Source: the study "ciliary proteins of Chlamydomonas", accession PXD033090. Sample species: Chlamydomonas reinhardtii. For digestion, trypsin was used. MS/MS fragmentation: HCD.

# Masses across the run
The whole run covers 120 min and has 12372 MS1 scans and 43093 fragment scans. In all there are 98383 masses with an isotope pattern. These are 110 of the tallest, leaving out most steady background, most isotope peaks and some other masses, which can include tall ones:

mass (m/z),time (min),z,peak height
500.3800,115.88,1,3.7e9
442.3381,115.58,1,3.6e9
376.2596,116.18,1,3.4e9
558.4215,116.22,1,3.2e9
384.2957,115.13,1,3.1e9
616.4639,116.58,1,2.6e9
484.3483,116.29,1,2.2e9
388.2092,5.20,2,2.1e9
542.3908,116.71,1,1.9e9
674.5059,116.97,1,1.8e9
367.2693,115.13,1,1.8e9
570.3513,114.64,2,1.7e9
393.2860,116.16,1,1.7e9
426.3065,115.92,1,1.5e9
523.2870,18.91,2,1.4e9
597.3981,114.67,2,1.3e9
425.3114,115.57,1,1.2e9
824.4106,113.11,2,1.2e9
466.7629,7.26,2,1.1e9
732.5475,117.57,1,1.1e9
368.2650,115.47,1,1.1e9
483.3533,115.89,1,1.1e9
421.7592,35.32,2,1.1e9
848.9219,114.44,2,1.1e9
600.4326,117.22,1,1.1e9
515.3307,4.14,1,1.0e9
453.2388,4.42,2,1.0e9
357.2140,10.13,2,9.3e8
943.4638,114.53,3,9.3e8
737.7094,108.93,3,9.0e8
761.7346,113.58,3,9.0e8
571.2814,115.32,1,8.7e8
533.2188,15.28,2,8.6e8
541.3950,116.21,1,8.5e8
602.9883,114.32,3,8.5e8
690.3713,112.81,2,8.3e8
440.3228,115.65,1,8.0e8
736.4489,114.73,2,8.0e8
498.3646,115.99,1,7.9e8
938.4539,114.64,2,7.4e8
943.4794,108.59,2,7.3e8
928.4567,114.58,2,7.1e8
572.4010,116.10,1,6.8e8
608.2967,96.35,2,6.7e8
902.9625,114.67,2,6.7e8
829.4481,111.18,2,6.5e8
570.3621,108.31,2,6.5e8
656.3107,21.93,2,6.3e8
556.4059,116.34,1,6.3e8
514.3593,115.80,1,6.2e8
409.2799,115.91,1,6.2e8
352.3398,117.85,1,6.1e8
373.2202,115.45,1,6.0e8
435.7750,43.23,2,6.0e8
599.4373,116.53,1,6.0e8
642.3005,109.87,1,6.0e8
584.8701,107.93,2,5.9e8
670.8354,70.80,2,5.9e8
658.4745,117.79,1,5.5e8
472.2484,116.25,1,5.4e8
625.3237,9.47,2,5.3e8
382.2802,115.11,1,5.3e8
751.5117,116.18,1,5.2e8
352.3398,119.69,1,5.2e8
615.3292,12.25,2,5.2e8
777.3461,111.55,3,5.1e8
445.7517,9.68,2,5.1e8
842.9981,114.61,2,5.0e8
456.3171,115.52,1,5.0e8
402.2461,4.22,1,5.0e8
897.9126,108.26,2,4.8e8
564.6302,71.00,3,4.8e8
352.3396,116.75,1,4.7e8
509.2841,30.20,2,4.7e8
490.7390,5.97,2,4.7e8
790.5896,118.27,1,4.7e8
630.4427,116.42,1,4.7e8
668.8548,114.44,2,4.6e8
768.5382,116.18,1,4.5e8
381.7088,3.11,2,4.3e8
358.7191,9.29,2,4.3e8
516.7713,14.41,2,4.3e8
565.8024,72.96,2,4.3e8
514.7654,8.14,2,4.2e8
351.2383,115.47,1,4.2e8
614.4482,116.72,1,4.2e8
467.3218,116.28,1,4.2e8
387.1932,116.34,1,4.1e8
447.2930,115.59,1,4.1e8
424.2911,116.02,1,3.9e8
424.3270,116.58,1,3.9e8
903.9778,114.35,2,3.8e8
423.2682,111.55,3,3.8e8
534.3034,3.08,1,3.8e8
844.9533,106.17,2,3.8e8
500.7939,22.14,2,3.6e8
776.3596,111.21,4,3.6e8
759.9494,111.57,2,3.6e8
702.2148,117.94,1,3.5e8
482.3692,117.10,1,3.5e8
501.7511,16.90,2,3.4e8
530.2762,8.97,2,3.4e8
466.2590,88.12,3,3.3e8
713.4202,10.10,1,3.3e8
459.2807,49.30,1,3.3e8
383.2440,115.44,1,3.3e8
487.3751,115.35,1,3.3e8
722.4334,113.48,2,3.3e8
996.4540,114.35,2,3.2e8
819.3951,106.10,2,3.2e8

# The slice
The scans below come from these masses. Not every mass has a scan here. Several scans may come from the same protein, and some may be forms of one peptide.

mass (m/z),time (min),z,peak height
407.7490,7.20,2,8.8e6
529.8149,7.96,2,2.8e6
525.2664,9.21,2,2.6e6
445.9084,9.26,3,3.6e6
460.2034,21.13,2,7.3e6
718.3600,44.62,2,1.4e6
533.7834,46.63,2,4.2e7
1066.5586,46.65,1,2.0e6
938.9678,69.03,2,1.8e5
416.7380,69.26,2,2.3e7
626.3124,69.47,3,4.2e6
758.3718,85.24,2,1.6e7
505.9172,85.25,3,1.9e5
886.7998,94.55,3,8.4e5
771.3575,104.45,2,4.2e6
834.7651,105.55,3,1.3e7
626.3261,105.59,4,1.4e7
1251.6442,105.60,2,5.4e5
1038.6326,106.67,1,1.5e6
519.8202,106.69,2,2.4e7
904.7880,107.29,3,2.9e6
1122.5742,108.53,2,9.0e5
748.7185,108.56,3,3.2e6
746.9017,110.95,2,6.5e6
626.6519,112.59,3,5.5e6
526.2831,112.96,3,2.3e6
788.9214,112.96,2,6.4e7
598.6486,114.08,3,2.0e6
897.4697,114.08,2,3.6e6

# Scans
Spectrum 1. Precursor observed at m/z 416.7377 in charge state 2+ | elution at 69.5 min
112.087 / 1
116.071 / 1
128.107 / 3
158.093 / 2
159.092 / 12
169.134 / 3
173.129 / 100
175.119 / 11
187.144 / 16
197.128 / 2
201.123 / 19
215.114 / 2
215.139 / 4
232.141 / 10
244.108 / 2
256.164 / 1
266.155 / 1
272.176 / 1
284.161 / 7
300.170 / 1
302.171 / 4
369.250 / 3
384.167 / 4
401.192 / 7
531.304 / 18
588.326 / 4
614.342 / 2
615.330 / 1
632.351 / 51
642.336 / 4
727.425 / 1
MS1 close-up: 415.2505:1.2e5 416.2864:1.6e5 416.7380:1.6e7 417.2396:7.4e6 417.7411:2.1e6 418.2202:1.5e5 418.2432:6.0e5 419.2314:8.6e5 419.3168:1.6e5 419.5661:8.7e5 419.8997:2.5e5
Interpreted peaks: 175.119 [y1 +R] | 232.141 [y2 +G] | 531.304 [y4 +LW] | 266.155 [y4²⁺] | 632.351 [y5 +T] | 201.123 [b2 +SL] | 302.171 [b3 +T] | 158.093 [y1-NH3] | 215.114 [y2-NH3] | 401.192 [y3-NH3] | 614.342 [y5-H2O] | 615.330 [y5-NH3] | 727.425 [y6-H2O] | 284.161 [b3-H2O] | 173.129 [a2] | 187.144 [internal LT-CO] | 197.128 [internal LT-H2O] | 215.139 [internal LT] | 244.108 [internal WG] | 272.176 [internal LW-CO] | 300.170 [internal LW] | 112.087 [imm. R-NH3] | 159.092 [imm. W]
Proposed peptide: SLTLWGR (70%)

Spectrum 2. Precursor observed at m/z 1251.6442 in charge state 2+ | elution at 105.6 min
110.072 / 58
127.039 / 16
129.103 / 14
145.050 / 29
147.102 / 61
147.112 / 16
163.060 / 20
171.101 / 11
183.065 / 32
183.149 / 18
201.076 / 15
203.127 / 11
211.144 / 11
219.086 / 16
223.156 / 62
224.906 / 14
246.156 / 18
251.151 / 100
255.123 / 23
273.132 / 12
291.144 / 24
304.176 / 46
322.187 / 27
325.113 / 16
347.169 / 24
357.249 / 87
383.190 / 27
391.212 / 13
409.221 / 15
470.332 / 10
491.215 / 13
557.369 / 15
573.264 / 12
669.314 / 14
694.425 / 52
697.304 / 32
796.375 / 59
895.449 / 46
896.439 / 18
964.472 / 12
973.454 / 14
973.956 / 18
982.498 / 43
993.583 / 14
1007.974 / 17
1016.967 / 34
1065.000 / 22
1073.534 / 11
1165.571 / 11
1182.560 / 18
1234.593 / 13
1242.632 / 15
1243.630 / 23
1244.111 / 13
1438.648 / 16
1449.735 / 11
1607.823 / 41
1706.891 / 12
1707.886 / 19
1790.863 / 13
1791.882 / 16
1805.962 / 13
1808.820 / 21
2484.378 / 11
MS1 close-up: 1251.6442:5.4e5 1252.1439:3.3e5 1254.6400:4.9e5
Interpreted peaks: 147.112 [y1 +K] | 357.249 [y3 +PI] | 470.332 [y4 +I] | 557.369 [y5 +S] | 694.425 [y6 +H] | 993.583 [y9 +ALD] | 1607.823 [y15] | 1706.891 [y16 +V] | 1805.962 [y17 +V] | 251.151 [b2 +HL] | 322.187 [b3 +A] | 409.221 [b4 +S] | 697.304 [b7 +C(cam)GA] | 796.375 [b8 +V] | 895.449 [b9 +V] | 1182.560 [b12 +SAE] | 1438.648 [b14 +QQ] | 973.454 [b19²⁺] | 1016.967 [b20²⁺ +S] | 1073.534 [b21²⁺ +I] | 129.103 [y1-H2O] | 304.176 [b3-H2O] | 391.212 [b4-H2O] | 964.472 [b10-H2O] | 1790.863 [b18-H2O] | 1007.974 [b20-H2O²⁺] | 1065.000 [b21-NH3²⁺] | 223.156 [a2] | 669.314 [a7] | 1242.632 [parent-H2O²⁺] | 183.149 [internal IP-CO] | 211.144 [internal IP] | 110.072 [imm. H] | 973.956 [b19²⁺ iso1] | 1707.886 [y16 iso1]
Proposed peptide: HLASC(cam)GAVVSAEQQAALDHSIPIK (99%)

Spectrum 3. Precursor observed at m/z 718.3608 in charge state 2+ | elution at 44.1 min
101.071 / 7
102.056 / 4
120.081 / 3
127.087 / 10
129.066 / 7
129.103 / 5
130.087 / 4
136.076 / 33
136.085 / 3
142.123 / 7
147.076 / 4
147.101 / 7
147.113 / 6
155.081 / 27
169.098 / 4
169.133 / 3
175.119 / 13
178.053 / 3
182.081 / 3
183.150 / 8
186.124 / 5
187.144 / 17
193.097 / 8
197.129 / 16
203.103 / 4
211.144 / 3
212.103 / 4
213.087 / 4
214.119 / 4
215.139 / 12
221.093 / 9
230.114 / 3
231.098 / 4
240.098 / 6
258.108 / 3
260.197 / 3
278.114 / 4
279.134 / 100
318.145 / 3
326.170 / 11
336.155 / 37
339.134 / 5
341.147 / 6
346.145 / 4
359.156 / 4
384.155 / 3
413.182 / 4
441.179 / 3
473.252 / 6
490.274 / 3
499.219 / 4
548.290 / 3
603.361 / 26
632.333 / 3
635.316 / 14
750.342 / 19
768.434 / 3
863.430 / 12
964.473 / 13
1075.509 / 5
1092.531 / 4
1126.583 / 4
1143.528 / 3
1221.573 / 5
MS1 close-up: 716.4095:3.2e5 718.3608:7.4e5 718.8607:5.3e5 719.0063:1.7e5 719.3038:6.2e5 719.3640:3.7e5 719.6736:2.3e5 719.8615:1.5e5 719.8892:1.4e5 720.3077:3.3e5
Interpreted peaks: 147.113 [y1 +K] | 260.197 [y2 +L] | 548.290 [y4 +C(cam)Q] | 635.316 [y5 +S] | 750.342 [y6 +D] | 863.430 [y7 +L] | 964.473 [y8 +T] | 1092.531 [y9 +Q] | 1221.573 [y10 +E] | 215.139 [b2 +LT] | 129.103 [y1-H2O] | 130.087 [y1-NH3] | 1075.509 [y9-NH3] | 197.129 [b2-H2O] | 326.170 [b3-H2O] | 187.144 [a2] | 341.147 [internal TEQ-H2O] | 359.156 [internal TEQ] | 101.071 [imm. Q] | 102.056 [imm. E]
Proposed peptide: LTEQTLDSC(cam)QLK (99%)

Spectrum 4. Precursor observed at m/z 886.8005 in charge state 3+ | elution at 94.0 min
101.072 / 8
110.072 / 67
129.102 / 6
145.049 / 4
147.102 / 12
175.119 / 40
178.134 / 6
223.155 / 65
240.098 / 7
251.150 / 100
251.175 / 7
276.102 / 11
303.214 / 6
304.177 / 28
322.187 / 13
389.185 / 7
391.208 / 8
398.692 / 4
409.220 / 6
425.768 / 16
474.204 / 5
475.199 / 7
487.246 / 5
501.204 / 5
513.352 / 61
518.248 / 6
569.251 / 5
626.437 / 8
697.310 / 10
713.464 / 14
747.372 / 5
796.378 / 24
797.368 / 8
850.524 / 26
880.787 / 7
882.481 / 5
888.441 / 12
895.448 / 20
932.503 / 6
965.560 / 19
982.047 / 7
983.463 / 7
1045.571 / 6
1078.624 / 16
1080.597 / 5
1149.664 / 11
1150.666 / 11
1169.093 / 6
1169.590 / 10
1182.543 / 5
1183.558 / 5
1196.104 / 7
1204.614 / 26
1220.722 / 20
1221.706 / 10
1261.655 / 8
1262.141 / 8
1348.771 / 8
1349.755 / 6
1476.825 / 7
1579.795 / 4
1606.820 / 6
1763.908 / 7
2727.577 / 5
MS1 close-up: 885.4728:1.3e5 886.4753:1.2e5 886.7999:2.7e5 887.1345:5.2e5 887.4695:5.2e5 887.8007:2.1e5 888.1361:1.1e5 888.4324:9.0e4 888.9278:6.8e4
Compared with scan 2, this peptide measures about 156.11 Da heavier. Recurring here: scan 2's b2, b3, b4, b7, b8, b9 and b12. Shifted by that mass: that scan's y1 to 303.214 (y2 here), y3 to 513.352 (y4 here), y4 to 626.437 (y5 here), y5 to 713.464 (y6 here), y6 to 850.524 (y7 here).
Interpreted peaks: 175.119 [y1 +R] | 303.214 [y2 +K] | 513.352 [y4 +PI] | 626.437 [y5 +I] | 713.464 [y6 +S] | 850.524 [y7 +H] | 425.768 [y7²⁺] | 965.560 [y8 +D] | 1078.624 [y9 +L] | 1149.664 [y10 +A] | 1220.722 [y11 +A] | 1348.771 [y12 +Q] | 1476.825 [y13 +Q] | 882.481 [y16²⁺ +SAE] | 1045.571 [y20²⁺] | 1169.093 [y22²⁺ +SC(cam)] | 1204.614 [y23²⁺ +A] | 251.150 [b2 +HL] | 322.187 [b3 +A] | 409.220 [b4 +S] | 569.251 [b5 +C(cam)] | 697.310 [b7 +GA] | 796.378 [b8 +V] | 398.692 [b8²⁺] | 895.448 [b9 +V] | 1182.543 [b12 +SAE] | 1196.104 [y23-NH3²⁺] | 304.177 [b3-H2O] | 391.208 [b4-H2O] | 518.248 [b11-H2O²⁺] | 1169.590 [b23-H2O²⁺] | 223.155 [a2] | 880.787 [parent-H2O³⁺] | 101.072 [imm. Q] | 110.072 [imm. H] | 1150.666 [y10 iso1]
Proposed peptide: HLASC(cam)GAVVSAEQQAALDHSIPIKR (99%)

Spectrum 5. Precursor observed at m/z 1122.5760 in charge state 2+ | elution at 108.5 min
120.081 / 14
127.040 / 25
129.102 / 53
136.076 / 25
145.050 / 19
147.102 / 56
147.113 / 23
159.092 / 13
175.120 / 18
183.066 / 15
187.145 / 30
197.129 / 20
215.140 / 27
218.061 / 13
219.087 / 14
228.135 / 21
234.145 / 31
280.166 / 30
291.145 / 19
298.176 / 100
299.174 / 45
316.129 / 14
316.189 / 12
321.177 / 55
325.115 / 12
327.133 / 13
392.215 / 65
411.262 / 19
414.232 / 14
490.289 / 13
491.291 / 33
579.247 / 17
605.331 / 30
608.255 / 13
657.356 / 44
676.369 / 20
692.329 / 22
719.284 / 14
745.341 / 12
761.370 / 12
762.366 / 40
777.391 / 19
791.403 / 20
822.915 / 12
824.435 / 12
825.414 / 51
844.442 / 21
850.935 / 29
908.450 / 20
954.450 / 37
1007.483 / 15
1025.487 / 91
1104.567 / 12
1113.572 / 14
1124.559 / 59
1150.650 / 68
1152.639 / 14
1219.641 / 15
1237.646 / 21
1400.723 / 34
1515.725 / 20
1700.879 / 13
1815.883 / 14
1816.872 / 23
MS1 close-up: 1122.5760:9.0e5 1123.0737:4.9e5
Interpreted peaks: 147.113 [y1 +K] | 234.145 [y2 +S] | 321.177 [y3 +S] | 392.215 [y4 +A] | 491.291 [y5 +V] | 605.331 [y6 +N] | 825.414 [y8 +GY] | 954.450 [y9 +E] | 1025.487 [y10 +A] | 1124.559 [y11 +V] | 1237.646 [y12 +L] | 1400.723 [y13 +Y] | 1515.725 [y14 +D] | 1700.879 [y16 +GK] | 850.935 [y16²⁺] | 1815.883 [y17 +N(deam)] | 908.450 [y17²⁺] | 215.140 [b2 +LT] | 316.189 [b3 +T] | 844.442 [b8] | 1219.641 [b11 +YLV] | 129.102 [y1-H2O] | 1007.483 [y10-H2O] | 197.129 [b2-H2O] | 298.176 [b3-H2O] | 411.262 [b4-H2O] | 187.145 [a2] | 1113.572 [parent-H2O²⁺] | 136.076 [imm. Y] | 1816.872 [y17 iso1]
Proposed peptide: LTTLN(deam)GKDYLVAEGYNVASSK (98%)

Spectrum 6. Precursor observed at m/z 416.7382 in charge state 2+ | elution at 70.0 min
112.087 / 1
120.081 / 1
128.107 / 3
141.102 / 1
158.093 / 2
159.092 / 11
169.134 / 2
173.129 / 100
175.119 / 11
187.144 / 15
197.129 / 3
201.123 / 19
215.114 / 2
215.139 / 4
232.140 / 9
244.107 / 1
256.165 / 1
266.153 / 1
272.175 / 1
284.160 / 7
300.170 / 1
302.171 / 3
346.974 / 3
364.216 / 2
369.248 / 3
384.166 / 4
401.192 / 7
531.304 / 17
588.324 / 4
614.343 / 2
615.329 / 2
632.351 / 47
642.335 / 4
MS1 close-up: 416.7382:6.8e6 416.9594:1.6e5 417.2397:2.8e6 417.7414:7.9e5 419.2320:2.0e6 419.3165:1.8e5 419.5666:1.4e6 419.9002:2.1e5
Interpreted peaks: 175.119 [y1 +R] | 232.140 [y2 +G] | 531.304 [y4 +LW] | 266.153 [y4²⁺] | 632.351 [y5 +T] | 201.123 [b2 +SL] | 302.171 [b3 +T] | 158.093 [y1-NH3] | 215.114 [y2-NH3] | 401.192 [y3-NH3] | 614.343 [y5-H2O] | 615.329 [y5-NH3] | 364.216 [y6-H2O²⁺] | 284.160 [b3-H2O] | 173.129 [a2] | 187.144 [internal LT-CO] | 197.129 [internal LT-H2O] | 215.139 [internal LT] | 244.107 [internal WG] | 272.175 [internal LW-CO] | 300.170 [internal LW] | 112.087 [imm. R-NH3] | 159.092 [imm. W]
Proposed peptide: SLTLWGR (50%)

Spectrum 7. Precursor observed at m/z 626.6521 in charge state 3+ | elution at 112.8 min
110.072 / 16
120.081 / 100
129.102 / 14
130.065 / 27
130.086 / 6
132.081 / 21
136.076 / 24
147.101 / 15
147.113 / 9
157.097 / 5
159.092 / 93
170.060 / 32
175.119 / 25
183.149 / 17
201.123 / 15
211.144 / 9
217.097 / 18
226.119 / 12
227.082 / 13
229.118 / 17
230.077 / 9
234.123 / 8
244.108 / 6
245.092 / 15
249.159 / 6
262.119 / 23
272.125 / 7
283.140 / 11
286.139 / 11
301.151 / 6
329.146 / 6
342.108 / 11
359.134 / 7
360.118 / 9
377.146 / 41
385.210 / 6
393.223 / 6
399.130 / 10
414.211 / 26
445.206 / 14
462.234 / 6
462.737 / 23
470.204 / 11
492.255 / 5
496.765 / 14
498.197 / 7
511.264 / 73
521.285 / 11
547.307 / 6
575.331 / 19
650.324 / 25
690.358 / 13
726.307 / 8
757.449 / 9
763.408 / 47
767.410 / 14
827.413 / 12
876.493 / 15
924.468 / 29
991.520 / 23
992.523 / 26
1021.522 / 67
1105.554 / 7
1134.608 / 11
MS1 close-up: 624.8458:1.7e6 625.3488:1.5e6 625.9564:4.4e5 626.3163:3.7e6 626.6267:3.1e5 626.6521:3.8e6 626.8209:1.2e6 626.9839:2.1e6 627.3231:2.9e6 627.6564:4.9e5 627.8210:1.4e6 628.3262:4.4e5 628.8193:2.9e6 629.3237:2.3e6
Interpreted peaks: 175.119 [y1 +R] | 575.331 [y4 +TWL] | 690.358 [y5 +D] | 827.413 [y6 +H] | 414.211 [y6²⁺] | 924.468 [y7 +P] | 462.737 [y7²⁺] | 1021.522 [y8 +P] | 511.264 [y8²⁺] | 1134.608 [y9 +L] | 244.108 [b2 +WG] | 359.134 [b3 +D] | 230.077 [internal GDG] | 272.125 [internal DGV] | 286.139 [internal GVE] | 329.146 [internal GDGV] | 385.210 [internal GVEV] | 110.072 [imm. H] | 159.092 [imm. W]
Proposed peptide: WGDGVEVLPPHDTWLR via the M+1 peak (99%)

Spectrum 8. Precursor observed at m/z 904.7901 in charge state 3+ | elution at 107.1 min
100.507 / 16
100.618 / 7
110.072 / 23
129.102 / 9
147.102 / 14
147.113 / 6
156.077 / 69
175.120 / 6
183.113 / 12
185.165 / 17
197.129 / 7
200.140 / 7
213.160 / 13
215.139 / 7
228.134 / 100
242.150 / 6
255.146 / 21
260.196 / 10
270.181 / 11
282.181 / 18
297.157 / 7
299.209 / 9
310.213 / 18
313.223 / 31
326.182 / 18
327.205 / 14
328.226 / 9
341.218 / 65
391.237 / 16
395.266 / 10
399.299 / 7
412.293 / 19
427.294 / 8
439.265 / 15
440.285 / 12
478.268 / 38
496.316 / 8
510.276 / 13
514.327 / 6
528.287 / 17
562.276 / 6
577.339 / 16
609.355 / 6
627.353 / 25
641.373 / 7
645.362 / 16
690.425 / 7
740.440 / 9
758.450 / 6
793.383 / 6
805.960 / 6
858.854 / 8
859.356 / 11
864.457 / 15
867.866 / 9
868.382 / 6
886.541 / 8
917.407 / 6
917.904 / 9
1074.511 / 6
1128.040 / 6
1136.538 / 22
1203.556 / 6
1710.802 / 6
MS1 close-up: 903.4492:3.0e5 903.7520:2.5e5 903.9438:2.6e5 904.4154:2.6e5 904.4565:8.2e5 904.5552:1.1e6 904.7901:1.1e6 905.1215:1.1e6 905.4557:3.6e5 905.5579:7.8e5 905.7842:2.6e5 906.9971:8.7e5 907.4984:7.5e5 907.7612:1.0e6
Interpreted peaks: 156.077 [y1 +H] | 255.146 [y2 +V] | 326.182 [y3 +A] | 439.265 [y4 +L] | 1710.802 [y19] | 1136.538 [y24²⁺] | 228.134 [b3 +AGV] | 341.218 [b4 +L] | 440.285 [b5 +V] | 1128.040 [b25-H2O²⁺] | 200.140 [a3] | 313.223 [a4] | 412.293 [a5] | 270.181 [internal GVL] | 297.157 [internal PAQ] | 310.213 [internal LVP] | 562.276 [internal PAQQH] | 110.072 [imm. H]
Proposed peptide: AGVLVPAQQHGGGGGGGLEEEDSAVLAVH via the M+1 peak (90%)

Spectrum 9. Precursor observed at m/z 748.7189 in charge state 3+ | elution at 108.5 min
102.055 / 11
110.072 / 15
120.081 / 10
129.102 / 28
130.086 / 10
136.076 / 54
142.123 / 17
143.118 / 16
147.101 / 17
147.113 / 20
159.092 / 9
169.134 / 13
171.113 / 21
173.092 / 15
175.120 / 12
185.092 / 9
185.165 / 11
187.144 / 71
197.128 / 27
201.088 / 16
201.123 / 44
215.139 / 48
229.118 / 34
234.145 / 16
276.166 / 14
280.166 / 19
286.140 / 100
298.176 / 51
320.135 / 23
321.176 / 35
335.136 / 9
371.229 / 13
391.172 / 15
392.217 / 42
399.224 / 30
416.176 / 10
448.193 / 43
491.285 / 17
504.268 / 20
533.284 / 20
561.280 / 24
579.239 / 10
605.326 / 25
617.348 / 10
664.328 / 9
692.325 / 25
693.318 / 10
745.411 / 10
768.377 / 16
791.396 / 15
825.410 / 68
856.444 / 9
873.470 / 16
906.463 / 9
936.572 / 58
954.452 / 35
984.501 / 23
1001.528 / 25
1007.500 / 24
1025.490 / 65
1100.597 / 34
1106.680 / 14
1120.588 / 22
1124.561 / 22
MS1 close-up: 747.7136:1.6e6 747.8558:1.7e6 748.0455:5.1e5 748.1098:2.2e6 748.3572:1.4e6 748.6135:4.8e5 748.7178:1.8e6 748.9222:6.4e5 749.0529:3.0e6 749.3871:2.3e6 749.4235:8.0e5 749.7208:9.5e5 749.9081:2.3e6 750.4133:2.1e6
Same neutral mass as scan 5, in a different charge state and at about the same time. The peaks in common include scan 5's y3, y4, y5, y6, y8, y9, y10 and y11.
Interpreted peaks: 147.113 [y1 +K] | 234.145 [y2 +S] | 321.176 [y3 +S] | 392.217 [y4 +A] | 491.285 [y5 +V] | 605.326 [y6 +N] | 825.410 [y8 +GY] | 954.452 [y9 +E] | 1025.490 [y10 +A] | 1124.561 [y11 +V] | 215.139 [b2 +LT] | 1007.500 [b9] | 1120.588 [b10 +L] | 129.102 [y1-H2O] | 130.086 [y1-NH3] | 197.128 [b2-H2O] | 298.176 [b3-H2O] | 187.144 [a2] | 143.118 [internal VA-CO] | 171.113 [internal VA] | 173.092 [internal AE-CO] | 201.088 [internal AE] | 201.123 [internal LN(deam)-CO] | 229.118 [internal LN(deam)] | 286.140 [internal LN(deam)G] | 335.136 [internal GYN] | 416.176 [internal N(deam)GKD] | 102.055 [imm. E] | 136.076 [imm. Y]
Proposed peptide: LTTLN(deam)GKDYLVAEGYNVASSK (85%)

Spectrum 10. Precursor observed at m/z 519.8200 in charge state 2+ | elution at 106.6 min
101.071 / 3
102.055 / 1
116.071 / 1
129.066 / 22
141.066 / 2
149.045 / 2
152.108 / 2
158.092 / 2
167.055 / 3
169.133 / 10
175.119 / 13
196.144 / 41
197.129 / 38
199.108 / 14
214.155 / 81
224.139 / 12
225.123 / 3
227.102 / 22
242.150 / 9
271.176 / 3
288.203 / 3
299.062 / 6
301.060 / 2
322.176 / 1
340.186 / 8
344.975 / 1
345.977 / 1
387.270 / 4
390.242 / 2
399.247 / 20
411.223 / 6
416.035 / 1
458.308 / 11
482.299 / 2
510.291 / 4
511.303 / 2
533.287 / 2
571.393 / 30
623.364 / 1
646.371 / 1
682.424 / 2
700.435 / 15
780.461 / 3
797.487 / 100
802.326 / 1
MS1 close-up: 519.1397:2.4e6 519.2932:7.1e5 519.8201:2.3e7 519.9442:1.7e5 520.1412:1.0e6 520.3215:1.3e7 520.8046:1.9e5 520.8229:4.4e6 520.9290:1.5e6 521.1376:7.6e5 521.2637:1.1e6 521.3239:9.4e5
Interpreted peaks: 175.119 [y1 +R] | 288.203 [y2 +L] | 387.270 [y3 +V] | 458.308 [y4 +A] | 571.393 [y5 +L] | 700.435 [y6 +E] | 797.487 [y7 +P] | 399.247 [y7²⁺] | 242.150 [b2 +QI] | 158.092 [y1-NH3] | 271.176 [y2-NH3] | 682.424 [y6-H2O] | 780.461 [y7-NH3] | 390.242 [y7-H2O²⁺] | 224.139 [b2-H2O] | 225.123 [b2-NH3] | 322.176 [b3-NH3] | 101.071 [a1] | 214.155 [a2] | 511.303 [parent-NH3²⁺] | 199.108 [internal PE-CO] | 227.102 [internal PE] | 340.186 [internal IPE] | 411.223 [internal PELA] | 510.291 [internal PELAV] | 102.055 [imm. E]
Proposed peptide: QIPELAVLR (99%)

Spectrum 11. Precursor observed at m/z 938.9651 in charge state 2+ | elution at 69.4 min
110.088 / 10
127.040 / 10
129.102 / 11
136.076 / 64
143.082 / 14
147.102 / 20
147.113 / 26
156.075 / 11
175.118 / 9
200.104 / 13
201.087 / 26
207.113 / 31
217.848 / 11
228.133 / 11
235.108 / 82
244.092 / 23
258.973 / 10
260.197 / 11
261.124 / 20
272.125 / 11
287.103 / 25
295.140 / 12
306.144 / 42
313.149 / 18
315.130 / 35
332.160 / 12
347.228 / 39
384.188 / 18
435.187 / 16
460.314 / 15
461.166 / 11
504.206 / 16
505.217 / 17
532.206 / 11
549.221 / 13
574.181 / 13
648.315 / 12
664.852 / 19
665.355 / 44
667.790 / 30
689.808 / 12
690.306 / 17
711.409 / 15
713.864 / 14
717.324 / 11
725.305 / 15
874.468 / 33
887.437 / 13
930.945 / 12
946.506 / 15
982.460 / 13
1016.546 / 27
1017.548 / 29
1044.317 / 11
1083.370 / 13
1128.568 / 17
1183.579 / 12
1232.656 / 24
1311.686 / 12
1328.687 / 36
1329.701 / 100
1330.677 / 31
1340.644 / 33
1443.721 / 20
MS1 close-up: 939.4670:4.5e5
Interpreted peaks: 147.113 [y1 +K] | 260.197 [y2 +L] | 347.228 [y3 +S] | 460.314 [y4 +L] | 711.409 [y6 +NH] | 874.468 [y7 +Y] | 1016.546 [y9 +AA] | 1328.687 [y12 +PSQ] | 664.852 [y12²⁺] | 235.108 [b2 +YA] | 306.144 [b3 +A] | 435.187 [b4 +E] | 549.221 [b5 +N] | 129.102 [y1-H2O] | 1311.686 [y12-NH3] | 532.206 [b5-NH3] | 207.113 [a2] | 272.125 [internal AAE] | 295.140 [internal PSQ-H2O] | 313.149 [internal PSQ] | 315.130 [internal AEN] | 384.188 [internal PSQA] | 136.076 [imm. Y] | 1017.548 [y9 iso1]
Proposed peptide: YAAENPSQAAYNHLSLK (99%)

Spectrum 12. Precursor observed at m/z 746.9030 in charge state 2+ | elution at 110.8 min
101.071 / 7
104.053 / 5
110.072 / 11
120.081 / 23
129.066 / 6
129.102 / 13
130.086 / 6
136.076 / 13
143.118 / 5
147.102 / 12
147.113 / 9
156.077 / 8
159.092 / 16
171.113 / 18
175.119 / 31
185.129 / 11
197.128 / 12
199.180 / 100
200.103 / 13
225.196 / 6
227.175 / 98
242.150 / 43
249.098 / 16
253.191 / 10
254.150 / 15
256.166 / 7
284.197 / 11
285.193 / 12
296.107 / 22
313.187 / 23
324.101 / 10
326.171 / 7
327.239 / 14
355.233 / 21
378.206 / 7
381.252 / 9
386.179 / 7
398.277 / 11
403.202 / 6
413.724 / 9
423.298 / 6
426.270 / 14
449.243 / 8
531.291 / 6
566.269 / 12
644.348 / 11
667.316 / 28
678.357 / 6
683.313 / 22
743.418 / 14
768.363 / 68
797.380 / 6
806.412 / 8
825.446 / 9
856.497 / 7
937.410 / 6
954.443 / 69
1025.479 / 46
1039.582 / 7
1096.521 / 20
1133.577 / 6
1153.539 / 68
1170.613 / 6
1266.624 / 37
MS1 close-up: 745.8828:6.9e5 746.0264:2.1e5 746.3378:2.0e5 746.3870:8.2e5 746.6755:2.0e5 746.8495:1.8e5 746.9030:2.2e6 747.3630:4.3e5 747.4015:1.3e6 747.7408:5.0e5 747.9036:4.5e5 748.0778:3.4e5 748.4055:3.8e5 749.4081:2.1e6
Interpreted peaks: 175.119 [y1 +R] | 403.202 [y3 +NN] | 566.269 [y4 +Y] | 667.316 [y5 +T] | 768.363 [y6 +T] | 954.443 [y7 +W] | 1025.479 [y8 +A] | 1096.521 [y9 +A] | 1153.539 [y10 +G] | 1266.624 [y11 +L] | 227.175 [b2 +LL] | 386.179 [y3-NH3] | 937.410 [y7-NH3] | 199.180 [a2] | 101.071 [internal GA-CO] | 129.066 [internal GA] | 143.118 [internal LG-CO] | 171.113 [internal LG] | 200.103 [internal GAA] | 242.150 [internal LGA] | 284.197 [internal LLG] | 313.187 [internal LGAA] | 355.233 [internal LLGA] | 136.076 [imm. Y] | 159.092 [imm. W]
Proposed peptide: LLLGAAWTTYNNR (99%)

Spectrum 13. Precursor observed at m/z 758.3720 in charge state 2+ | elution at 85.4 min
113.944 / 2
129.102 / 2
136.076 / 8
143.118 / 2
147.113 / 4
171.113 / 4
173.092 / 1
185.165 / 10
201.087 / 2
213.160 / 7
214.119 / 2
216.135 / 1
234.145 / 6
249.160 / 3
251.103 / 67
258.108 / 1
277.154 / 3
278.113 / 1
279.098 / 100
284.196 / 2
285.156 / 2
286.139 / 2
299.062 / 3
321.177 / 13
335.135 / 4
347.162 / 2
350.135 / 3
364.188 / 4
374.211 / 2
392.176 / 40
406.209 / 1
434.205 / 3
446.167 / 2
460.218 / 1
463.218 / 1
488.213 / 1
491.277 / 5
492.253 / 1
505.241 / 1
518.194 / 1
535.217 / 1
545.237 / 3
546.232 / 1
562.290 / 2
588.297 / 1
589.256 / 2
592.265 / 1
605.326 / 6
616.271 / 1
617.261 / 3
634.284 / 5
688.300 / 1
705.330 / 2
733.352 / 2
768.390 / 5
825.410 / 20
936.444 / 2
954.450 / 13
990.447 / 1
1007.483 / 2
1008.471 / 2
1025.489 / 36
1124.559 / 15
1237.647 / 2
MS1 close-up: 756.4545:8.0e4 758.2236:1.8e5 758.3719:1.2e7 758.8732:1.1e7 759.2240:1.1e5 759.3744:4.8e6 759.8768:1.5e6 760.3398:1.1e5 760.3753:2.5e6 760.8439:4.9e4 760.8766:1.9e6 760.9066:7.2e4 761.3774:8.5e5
Against scan 9, this peptide measures about 728.41 Da lighter. The peaks in common include that scan's y2, y3, y5, y6, y8, y9, y10 and y11. Moved by the same mass: scan 9's b9 to 279.098 (b2 here).
Interpreted peaks: 147.113 [y1 +K] | 234.145 [y2 +S] | 321.177 [y3 +S] | 491.277 [y5 +VA] | 605.326 [y6 +N] | 768.390 [y7 +Y] | 825.410 [y8 +G] | 954.450 [y9 +E] | 1025.489 [y10 +A] | 1124.559 [y11 +V] | 1237.647 [y12 +L] | 279.098 [b2 +DY] | 562.290 [b5 +LVA] | 129.102 [y1-H2O] | 216.135 [y2-H2O] | 588.297 [y6-NH3] | 936.444 [y9-H2O] | 1007.483 [y10-H2O] | 1008.471 [y10-NH3] | 251.103 [a2] | 364.188 [a3] | 143.118 [internal VA-CO] | 171.113 [internal VA] | 173.092 [internal AE-CO] | 185.165 [internal LV-CO] | 201.087 [internal AE] | 213.160 [internal LV] | 214.119 [internal NV] | 249.160 [internal YL-CO] | 258.108 [internal AEG] | 277.154 [internal YL] | 278.113 [internal YN] | 284.196 [internal LVA] | 285.156 [internal NVA] | 335.135 [internal GYN] | 350.135 [internal EGY] | 434.205 [internal GYNV] | 136.076 [imm. Y]
Proposed peptide: DYLVAEGYNVASSK (99%)

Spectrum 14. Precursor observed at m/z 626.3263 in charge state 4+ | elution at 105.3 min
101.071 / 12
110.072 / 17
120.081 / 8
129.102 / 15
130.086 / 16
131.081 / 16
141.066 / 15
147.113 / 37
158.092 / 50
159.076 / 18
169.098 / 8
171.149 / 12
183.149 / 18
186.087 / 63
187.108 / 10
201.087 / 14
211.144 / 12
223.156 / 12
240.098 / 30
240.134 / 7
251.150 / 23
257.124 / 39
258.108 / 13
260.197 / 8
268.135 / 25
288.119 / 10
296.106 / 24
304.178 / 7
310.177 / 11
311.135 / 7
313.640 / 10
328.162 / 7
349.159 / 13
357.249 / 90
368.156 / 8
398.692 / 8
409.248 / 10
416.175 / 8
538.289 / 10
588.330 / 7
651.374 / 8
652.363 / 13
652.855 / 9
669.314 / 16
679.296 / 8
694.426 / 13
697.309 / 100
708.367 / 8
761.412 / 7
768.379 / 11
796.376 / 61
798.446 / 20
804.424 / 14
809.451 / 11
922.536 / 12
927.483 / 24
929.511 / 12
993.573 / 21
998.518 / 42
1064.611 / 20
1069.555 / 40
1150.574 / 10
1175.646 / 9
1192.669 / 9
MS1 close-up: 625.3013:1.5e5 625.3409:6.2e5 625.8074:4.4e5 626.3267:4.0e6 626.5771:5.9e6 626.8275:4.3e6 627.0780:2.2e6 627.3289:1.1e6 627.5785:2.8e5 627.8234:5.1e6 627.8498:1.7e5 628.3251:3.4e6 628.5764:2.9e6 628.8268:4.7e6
The same neutral mass as scan 2, in a different charge state and at about the same time. The peaks in common include that scan's b2, b7, b8, y1, y3, y6 and y9.
Interpreted peaks: 147.113 [y1 +K] | 260.197 [y2 +I] | 357.249 [y3 +P] | 694.426 [y6 +HSI] | 809.451 [y7 +D] | 922.536 [y8 +L] | 993.573 [y9 +A] | 1064.611 [y10 +A] | 1192.669 [y11 +Q] | 804.424 [y15²⁺] | 251.150 [b2 +HL] | 313.640 [b6²⁺] | 697.309 [b7 +A] | 349.159 [b7²⁺] | 796.376 [b8 +V] | 398.692 [b8²⁺] | 129.102 [y1-H2O] | 130.086 [y1-NH3] | 1175.646 [y11-NH3] | 588.330 [y11-NH3²⁺] | 304.178 [b3-H2O] | 679.296 [b7-H2O] | 223.156 [a2] | 669.314 [a7] | 768.379 [a8] | 131.081 [internal AS-CO] | 141.066 [internal AS-H2O] | 159.076 [internal AS] | 169.098 [internal VS-H2O] | 183.149 [internal IP-CO] | 187.108 [internal VS] | 201.087 [internal AE] | 211.144 [internal IP] | 240.098 [internal EQ-H2O] | 257.124 [internal QQ] | 258.108 [internal EQ] | 288.119 [internal SAE] | 328.162 [internal QQA] | 416.175 [internal SAEQ] | 101.071 [imm. Q] | 110.072 [imm. H]
Proposed peptide: HLASC(cam)GAVVSAEQQAALDHSIPIK (99%)

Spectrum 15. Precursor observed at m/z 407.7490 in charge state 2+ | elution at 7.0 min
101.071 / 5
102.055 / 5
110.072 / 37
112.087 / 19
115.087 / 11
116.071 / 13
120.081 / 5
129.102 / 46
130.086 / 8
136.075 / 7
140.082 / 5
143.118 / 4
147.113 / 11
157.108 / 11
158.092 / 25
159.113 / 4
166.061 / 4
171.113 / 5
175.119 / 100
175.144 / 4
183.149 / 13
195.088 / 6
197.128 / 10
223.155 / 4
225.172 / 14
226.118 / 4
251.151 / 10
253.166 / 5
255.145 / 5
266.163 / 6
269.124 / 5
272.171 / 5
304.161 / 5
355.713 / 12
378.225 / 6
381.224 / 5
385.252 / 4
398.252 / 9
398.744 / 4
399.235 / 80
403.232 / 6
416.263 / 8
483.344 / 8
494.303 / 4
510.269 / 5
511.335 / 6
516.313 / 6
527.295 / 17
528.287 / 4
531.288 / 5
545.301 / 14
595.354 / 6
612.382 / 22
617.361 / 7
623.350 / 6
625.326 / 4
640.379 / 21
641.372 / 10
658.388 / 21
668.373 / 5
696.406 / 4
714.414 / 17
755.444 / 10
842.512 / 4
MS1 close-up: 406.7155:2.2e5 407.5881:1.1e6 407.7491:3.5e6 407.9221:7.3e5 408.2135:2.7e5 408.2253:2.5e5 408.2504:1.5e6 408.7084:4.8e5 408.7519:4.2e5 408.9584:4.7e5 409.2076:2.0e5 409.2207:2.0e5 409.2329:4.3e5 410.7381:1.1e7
Interpreted peaks: 175.119 [y1 +R] | 416.263 [y4 +AGL] | 545.301 [y5 +E] | 658.388 [y6 +I] | 399.235 [b3 +RIE] | 527.295 [b5 +AG] | 640.379 [b6 +L] | 157.108 [y1-H2O] | 158.092 [y1-NH3] | 398.252 [y4-H2O] | 253.166 [b2-NH3] | 381.224 [b3-H2O] | 510.269 [b5-NH3] | 255.145 [b5-H2O²⁺] | 623.350 [b6-NH3] | 612.382 [a6] | 398.744 [parent-H2O²⁺] | 143.118 [internal GL-CO] | 171.113 [internal GL] | 102.055 [imm. E] | 112.087 [imm. R-NH3]
Proposed peptide: RIEAGLR (95%)

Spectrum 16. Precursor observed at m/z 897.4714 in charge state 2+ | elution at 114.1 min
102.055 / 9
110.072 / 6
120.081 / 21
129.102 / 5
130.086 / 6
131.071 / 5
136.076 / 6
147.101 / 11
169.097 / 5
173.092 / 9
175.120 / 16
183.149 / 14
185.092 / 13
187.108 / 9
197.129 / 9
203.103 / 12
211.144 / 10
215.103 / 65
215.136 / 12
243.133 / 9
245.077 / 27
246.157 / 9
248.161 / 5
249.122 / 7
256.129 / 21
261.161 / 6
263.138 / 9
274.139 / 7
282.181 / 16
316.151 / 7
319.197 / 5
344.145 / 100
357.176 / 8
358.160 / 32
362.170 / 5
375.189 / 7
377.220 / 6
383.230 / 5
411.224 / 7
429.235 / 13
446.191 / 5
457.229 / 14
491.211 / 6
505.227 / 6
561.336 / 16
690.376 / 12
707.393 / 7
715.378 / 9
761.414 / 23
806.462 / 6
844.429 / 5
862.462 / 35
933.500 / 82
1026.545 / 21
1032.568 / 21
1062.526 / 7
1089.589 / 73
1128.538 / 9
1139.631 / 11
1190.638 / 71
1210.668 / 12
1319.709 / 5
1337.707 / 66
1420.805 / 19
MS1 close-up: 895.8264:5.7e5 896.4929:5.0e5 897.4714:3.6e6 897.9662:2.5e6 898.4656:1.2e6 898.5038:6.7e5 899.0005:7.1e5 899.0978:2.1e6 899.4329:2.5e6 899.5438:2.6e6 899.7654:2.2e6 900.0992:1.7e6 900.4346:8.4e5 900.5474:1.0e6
Interpreted peaks: 175.120 [y1 +R] | 246.157 [y2 +A] | 561.336 [y5 +TTL] | 690.376 [y6 +E] | 761.414 [y7 +A] | 862.462 [y8 +T] | 933.500 [y9 +A] | 1032.568 [y10 +V] | 1089.589 [y11 +G] | 1190.638 [y12 +T] | 1337.707 [y13 +F] | 215.103 [b2 +VD] | 344.145 [b3 +E] | 457.229 [b4 +I] | 187.108 [a2] | 316.151 [a3] | 429.235 [a4] | 173.092 [internal AT] | 185.092 [internal TT-H2O] | 203.103 [internal TT] | 243.133 [internal EI] | 245.077 [internal DE] | 249.122 [internal FT] | 261.161 [internal IF] | 358.160 [internal DEI] | 505.227 [internal DEIF] | 102.055 [imm. E] | 120.081 [imm. F]
Proposed peptide: VDEIFTGVATAETTLAR (99%)

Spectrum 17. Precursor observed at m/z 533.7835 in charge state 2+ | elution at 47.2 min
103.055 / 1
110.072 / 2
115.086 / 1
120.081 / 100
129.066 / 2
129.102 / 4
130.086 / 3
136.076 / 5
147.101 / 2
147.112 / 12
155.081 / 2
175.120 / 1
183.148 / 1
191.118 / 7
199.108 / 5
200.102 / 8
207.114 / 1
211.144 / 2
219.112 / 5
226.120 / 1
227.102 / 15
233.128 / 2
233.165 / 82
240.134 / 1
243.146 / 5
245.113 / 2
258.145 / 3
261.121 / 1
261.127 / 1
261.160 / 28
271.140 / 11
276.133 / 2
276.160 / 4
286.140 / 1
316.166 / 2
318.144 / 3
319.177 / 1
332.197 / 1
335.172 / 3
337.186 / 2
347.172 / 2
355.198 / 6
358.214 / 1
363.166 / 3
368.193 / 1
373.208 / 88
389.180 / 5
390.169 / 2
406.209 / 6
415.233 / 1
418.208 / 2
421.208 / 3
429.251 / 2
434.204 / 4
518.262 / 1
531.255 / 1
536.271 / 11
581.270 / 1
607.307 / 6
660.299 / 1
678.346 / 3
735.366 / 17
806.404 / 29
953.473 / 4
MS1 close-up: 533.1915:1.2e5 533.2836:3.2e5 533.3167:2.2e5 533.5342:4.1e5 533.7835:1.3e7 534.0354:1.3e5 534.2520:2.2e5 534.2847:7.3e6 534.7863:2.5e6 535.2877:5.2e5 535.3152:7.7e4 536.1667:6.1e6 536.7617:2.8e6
Interpreted peaks: 147.112 [y1 +K] | 373.208 [y3 +PE] | 536.271 [y4 +Y] | 607.307 [y5 +A] | 678.346 [y6 +A] | 735.366 [y7 +G] | 806.404 [y8 +A] | 953.473 [y9 +F] | 261.160 [b2 +LF] | 332.197 [b3 +A] | 129.102 [y1-H2O] | 130.086 [y1-NH3] | 258.145 [y2-H2O] | 355.198 [y3-H2O] | 518.262 [y4-H2O] | 243.146 [b2-H2O] | 233.165 [a2] | 129.066 [internal AG] | 191.118 [internal FA-CO] | 199.108 [internal PE-CO] | 200.102 [internal AGA] | 219.112 [internal FA] | 227.102 [internal PE] | 271.140 [internal AGAA] | 276.133 [internal FAG] | 347.172 [internal FAGA] | 363.166 [internal GAAY] | 390.169 [internal YPE] | 120.081 [imm. F] | 136.076 [imm. Y]
Proposed peptide: LFAGAAYPEK (99%)

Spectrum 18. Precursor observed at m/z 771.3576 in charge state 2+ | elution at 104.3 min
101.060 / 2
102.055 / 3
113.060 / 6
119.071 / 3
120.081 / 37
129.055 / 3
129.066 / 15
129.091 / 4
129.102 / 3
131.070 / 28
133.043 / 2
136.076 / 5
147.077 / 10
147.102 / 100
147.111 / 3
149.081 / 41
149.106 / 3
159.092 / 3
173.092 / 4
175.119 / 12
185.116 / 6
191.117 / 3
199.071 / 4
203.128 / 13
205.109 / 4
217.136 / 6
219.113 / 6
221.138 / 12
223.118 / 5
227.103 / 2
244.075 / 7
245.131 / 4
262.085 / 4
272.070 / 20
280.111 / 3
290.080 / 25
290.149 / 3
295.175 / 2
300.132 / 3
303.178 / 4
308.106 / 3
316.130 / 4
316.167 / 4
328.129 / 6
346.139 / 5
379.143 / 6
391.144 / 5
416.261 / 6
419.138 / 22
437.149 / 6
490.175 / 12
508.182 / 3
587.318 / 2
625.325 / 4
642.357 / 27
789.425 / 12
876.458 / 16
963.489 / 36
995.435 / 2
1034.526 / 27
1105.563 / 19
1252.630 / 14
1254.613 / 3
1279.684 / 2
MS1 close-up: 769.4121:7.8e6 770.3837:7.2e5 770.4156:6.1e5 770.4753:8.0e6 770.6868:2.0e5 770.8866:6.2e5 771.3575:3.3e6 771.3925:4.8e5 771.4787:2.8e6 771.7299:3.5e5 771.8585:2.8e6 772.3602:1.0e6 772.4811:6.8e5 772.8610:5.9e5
Interpreted peaks: 175.119 [y1 +R] | 303.178 [y2 +Q] | 416.261 [y3 +L] | 642.357 [y5 +PE] | 789.425 [y6 +F] | 876.458 [y7 +S] | 963.489 [y8 +S] | 1034.526 [y9 +A] | 1105.563 [y10 +A] | 1252.630 [y11 +F] | 290.080 [b2 +EC(cam)] | 437.149 [b3 +F] | 508.182 [b4 +A] | 625.325 [y5-NH3] | 272.070 [b2-H2O] | 419.138 [b3-H2O] | 490.175 [b4-H2O] | 102.055 [a1] | 262.085 [a2] | 191.117 [internal FA-CO] | 219.113 [internal FA] | 227.103 [internal PE] | 280.111 [internal C(cam)F-CO] | 290.149 [internal FAA] | 308.106 [internal C(cam)F] | 379.143 [internal C(cam)FA] | 120.081 [imm. F] | 133.043 [imm. C(cam)]
Proposed peptide: EC(cam)FAASSFPELQR (99%)

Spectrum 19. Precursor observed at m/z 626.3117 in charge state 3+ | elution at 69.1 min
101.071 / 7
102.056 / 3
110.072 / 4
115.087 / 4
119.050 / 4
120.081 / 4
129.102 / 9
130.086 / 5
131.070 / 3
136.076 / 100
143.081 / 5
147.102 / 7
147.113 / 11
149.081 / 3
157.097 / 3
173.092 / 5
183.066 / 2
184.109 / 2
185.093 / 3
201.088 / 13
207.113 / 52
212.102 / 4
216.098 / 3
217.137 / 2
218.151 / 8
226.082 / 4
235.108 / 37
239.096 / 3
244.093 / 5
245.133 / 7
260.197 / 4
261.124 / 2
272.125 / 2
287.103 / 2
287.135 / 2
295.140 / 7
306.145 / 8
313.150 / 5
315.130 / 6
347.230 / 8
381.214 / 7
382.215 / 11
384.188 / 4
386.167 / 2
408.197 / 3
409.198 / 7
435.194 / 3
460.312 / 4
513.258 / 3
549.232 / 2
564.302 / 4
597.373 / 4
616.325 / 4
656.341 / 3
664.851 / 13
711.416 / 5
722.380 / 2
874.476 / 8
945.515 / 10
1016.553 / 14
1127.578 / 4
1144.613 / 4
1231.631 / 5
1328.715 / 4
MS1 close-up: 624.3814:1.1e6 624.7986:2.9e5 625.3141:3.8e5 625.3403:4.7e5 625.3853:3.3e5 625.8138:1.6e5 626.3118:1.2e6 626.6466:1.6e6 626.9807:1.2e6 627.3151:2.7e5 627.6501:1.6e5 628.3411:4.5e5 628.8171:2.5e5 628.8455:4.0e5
Same neutral mass as scan 11, at another charge and at about the same time. The peaks in common include scan 11's y1, y2, y3, y4, y6, y7, y9 and y12²⁺.
Interpreted peaks: 147.113 [y1 +K] | 260.197 [y2 +L] | 347.230 [y3 +S] | 460.312 [y4 +L] | 597.373 [y5 +H] | 711.416 [y6 +N] | 874.476 [y7 +Y] | 945.515 [y8 +A] | 1016.553 [y9 +A] | 1144.613 [y10 +Q] | 616.325 [y11²⁺ +S] | 664.851 [y12²⁺ +P] | 235.108 [b2 +YA] | 306.145 [b3 +A] | 549.232 [b5 +EN] | 129.102 [y1-H2O] | 130.086 [y1-NH3] | 1127.578 [y10-NH3] | 564.302 [y10-NH3²⁺] | 656.341 [y12-NH3²⁺] | 207.113 [a2] | 115.087 [internal AA-CO] | 143.081 [internal AA] | 157.097 [internal PS-CO] | 173.092 [internal AE-CO] | 184.109 [internal NP-CO] | 185.093 [internal PS] | 201.088 [internal AE] | 212.102 [internal NP] | 216.098 [internal SQ] | 226.082 [internal EN-H2O] | 244.093 [internal EN] | 272.125 [internal AAE] | 287.135 [internal SQA] | 295.140 [internal PSQ-H2O] | 313.150 [internal PSQ] | 315.130 [internal AEN] | 384.188 [internal PSQA] | 386.167 [internal AAEN] | 101.071 [imm. Q] | 102.056 [imm. E] | 110.072 [imm. H] | 136.076 [imm. Y]
Proposed peptide: YAAENPSQAAYNHLSLK (99%)

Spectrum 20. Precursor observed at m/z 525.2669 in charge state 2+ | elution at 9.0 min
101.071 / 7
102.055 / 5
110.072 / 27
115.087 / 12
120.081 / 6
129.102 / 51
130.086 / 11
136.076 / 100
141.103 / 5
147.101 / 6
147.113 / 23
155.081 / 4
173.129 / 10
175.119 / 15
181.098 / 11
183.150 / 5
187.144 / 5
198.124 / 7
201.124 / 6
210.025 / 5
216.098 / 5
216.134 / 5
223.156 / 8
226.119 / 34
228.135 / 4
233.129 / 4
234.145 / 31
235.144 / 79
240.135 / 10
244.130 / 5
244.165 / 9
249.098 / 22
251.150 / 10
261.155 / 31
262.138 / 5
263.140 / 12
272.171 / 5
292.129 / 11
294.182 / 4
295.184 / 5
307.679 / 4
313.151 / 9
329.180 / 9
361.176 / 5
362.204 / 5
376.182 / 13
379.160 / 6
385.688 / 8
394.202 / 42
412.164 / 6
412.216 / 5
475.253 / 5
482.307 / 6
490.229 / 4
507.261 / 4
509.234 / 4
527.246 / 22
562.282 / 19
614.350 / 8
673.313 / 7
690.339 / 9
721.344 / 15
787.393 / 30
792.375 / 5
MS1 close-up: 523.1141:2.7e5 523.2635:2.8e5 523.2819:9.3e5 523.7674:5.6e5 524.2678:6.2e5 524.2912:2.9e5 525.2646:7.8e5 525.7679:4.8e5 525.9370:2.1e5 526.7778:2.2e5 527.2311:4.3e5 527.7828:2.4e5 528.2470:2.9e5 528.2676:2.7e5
Interpreted peaks: 147.113 [y1 +K] | 261.155 [y2 +N] | 376.182 [y3 +N(deam)] | 475.253 [y4 +V] | 562.282 [y5 +S] | 690.339 [y6 +Q] | 787.393 [y7 +P] | 394.202 [y7²⁺] | 263.140 [b2 +YV] | 129.102 [y1-H2O] | 130.086 [y1-NH3] | 244.130 [y2-NH3] | 673.313 [y6-NH3] | 385.688 [y7-NH3²⁺] | 235.144 [a2] | 198.124 [internal PQ-CO] | 216.098 [internal QS] | 226.119 [internal PQ] | 313.151 [internal PQS] | 412.216 [internal VPQS] | 527.246 [internal PQSVN(deam)] | 101.071 [imm. Q] | 136.076 [imm. Y]
Proposed peptide: YVPQSVN(deam)NK (80%); YVPQSVNN(deam)K (15%)

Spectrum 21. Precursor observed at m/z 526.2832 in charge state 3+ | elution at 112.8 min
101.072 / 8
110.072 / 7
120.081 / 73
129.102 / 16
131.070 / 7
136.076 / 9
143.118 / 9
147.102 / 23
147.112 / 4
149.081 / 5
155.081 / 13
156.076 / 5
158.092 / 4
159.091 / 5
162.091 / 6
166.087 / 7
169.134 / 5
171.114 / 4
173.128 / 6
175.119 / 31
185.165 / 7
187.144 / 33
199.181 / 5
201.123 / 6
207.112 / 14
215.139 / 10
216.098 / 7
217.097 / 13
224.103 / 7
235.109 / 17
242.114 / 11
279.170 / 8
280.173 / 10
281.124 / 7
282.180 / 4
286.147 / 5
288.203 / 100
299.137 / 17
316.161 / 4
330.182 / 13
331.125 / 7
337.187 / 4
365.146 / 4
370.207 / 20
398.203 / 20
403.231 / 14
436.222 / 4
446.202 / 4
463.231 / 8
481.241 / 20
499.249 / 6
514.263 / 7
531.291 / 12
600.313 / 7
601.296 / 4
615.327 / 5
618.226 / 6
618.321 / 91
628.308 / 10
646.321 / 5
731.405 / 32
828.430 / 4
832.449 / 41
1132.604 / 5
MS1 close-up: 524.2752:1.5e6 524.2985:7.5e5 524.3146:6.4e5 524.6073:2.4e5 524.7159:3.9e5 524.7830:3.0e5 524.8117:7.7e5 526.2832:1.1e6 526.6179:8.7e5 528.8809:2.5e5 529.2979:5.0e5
Interpreted peaks: 175.119 [y1 +R] | 288.203 [y2 +L] | 403.231 [y3 +D] | 531.291 [y4 +Q] | 618.321 [y5 +S] | 731.405 [y6 +L] | 832.449 [y7 +T] | 1132.604 [y11] | 615.327 [y12²⁺ +P] | 235.109 [b2 +FS] | 646.321 [b7] | 158.092 [y1-NH3] | 514.263 [y4-NH3] | 600.313 [y5-H2O] | 601.296 [y5-NH3] | 217.097 [b2-H2O] | 330.182 [b3-H2O] | 628.308 [b7-H2O] | 828.430 [b9-H2O] | 207.112 [a2] | 155.081 [internal PG] | 173.128 [internal SL-CO] | 187.144 [internal TL-CO] | 201.123 [internal SL] | 215.139 [internal TL] | 216.098 [internal SQ] | 224.103 [internal PGS-H2O] | 242.114 [internal PGS] | 299.137 [internal PGSG] | 331.125 [internal SQD] | 398.203 [internal PGSGV] | 499.249 [internal PGSGVT] | 101.072 [imm. Q] | 120.081 [imm. F]
Proposed peptide: FSLPGSGVTLSQDLR (99%)

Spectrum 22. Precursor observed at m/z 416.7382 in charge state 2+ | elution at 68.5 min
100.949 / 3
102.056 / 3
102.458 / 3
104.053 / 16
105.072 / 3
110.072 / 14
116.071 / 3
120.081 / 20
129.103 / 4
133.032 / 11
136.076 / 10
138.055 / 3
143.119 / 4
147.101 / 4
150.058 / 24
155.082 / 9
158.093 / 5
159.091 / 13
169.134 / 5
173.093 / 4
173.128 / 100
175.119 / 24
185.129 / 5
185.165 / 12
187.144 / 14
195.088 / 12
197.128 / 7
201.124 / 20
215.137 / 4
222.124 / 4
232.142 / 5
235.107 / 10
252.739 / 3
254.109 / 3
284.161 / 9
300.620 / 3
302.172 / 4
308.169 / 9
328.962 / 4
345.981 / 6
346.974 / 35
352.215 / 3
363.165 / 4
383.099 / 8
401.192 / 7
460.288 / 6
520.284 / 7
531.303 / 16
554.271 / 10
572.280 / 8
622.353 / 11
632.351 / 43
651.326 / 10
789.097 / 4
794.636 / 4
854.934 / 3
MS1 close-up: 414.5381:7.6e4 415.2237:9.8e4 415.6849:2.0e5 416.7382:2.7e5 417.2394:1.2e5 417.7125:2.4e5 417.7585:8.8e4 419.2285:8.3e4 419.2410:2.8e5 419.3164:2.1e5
Interpreted peaks: 175.119 [y1 +R] | 232.142 [y2 +G] | 531.303 [y4 +LW] | 632.351 [y5 +T] | 201.124 [b2 +SL] | 302.172 [b3 +T] | 158.093 [y1-NH3] | 401.192 [y3-NH3] | 308.169 [y5-NH3²⁺] | 284.161 [b3-H2O] | 173.128 [a2] | 187.144 [internal LT-CO] | 197.128 [internal LT-H2O] | 215.137 [internal LT] | 159.091 [imm. W]
Proposed peptide: SLTLWGR (25%)

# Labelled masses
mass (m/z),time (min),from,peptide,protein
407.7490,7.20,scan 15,RIEAGLR,RSP9
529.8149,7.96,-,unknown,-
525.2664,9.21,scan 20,YVPQSVN(deam)NK (site uncertain),Uncharacterized protein (A0A2K3CX87)
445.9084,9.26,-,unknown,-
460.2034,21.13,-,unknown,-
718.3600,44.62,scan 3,LTEQTLDSC(cam)QLK,Uncharacterized protein (A0A2K3CX87)
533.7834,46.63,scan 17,LFAGAAYPEK,RSP9
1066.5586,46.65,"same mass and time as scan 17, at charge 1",LFAGAAYPEK,RSP9
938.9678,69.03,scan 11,YAAENPSQAAYNHLSLK,Uncharacterized protein (A0A2K3CX87)
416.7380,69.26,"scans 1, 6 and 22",SLTLWGR (uncertain),"RSP9, if the peptide is right"
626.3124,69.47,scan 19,YAAENPSQAAYNHLSLK,Uncharacterized protein (A0A2K3CX87)
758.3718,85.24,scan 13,DYLVAEGYNVASSK,RSP9
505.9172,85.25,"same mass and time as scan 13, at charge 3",DYLVAEGYNVASSK,RSP9
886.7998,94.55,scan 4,HLASC(cam)GAVVSAEQQAALDHSIPIKR,RSP9
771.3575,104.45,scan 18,EC(cam)FAASSFPELQR,Uncharacterized protein (A0A2K3CX87)
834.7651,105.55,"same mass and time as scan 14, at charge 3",HLASC(cam)GAVVSAEQQAALDHSIPIK,RSP9
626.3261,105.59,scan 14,HLASC(cam)GAVVSAEQQAALDHSIPIK,RSP9
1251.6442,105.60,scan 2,HLASC(cam)GAVVSAEQQAALDHSIPIK,RSP9
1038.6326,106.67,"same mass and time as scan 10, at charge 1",QIPELAVLR,RSP9
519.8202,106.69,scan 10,QIPELAVLR,RSP9
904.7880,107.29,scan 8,AGVLVPAQQHGGGGGGGLEEEDSAVLAVH via the M+1 peak,Uncharacterized protein (A0A2K3CX87)
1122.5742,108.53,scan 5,LTTLN(deam)GKDYLVAEGYNVASSK,RSP9
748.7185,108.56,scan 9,LTTLN(deam)GKDYLVAEGYNVASSK,RSP9
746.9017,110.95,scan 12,LLLGAAWTTYNNR,Uncharacterized protein (A0A2K3CX87)
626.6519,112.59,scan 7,WGDGVEVLPPHDTWLR via the M+1 peak,Uncharacterized protein (A0A2K3CX87)
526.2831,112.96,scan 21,FSLPGSGVTLSQDLR,RSP9
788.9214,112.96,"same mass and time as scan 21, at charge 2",FSLPGSGVTLSQDLR,RSP9
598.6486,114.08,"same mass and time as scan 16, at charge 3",VDEIFTGVATAETTLAR,Uncharacterized protein (A0A2K3CX87)
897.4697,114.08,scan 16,VDEIFTGVATAETTLAR,Uncharacterized protein (A0A2K3CX87)

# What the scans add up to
- Scans 2, 4, 5, 9, 10, 13, 14, 15, 17 and 21: 8 peptides of Radial spoke head protein 9 homolog (RSP9, Q27YU5). These scans cover residues 14-44, 52-72, 146-154, 185-194 and 202-216 of its 269 residues. Scans 1, 6 and 22 may belong here too.
- Scans 3, 7, 8, 11, 12, 16, 18, 19 and 20: 8 peptides of Uncharacterized protein (CHLRE_14g611100v5, A0A2K3CX87). These scans cover residues 47-55, 102-117, 209-225, 253-269, 276-288, 312-323, 401-413 and 451-479 of its 479 residues.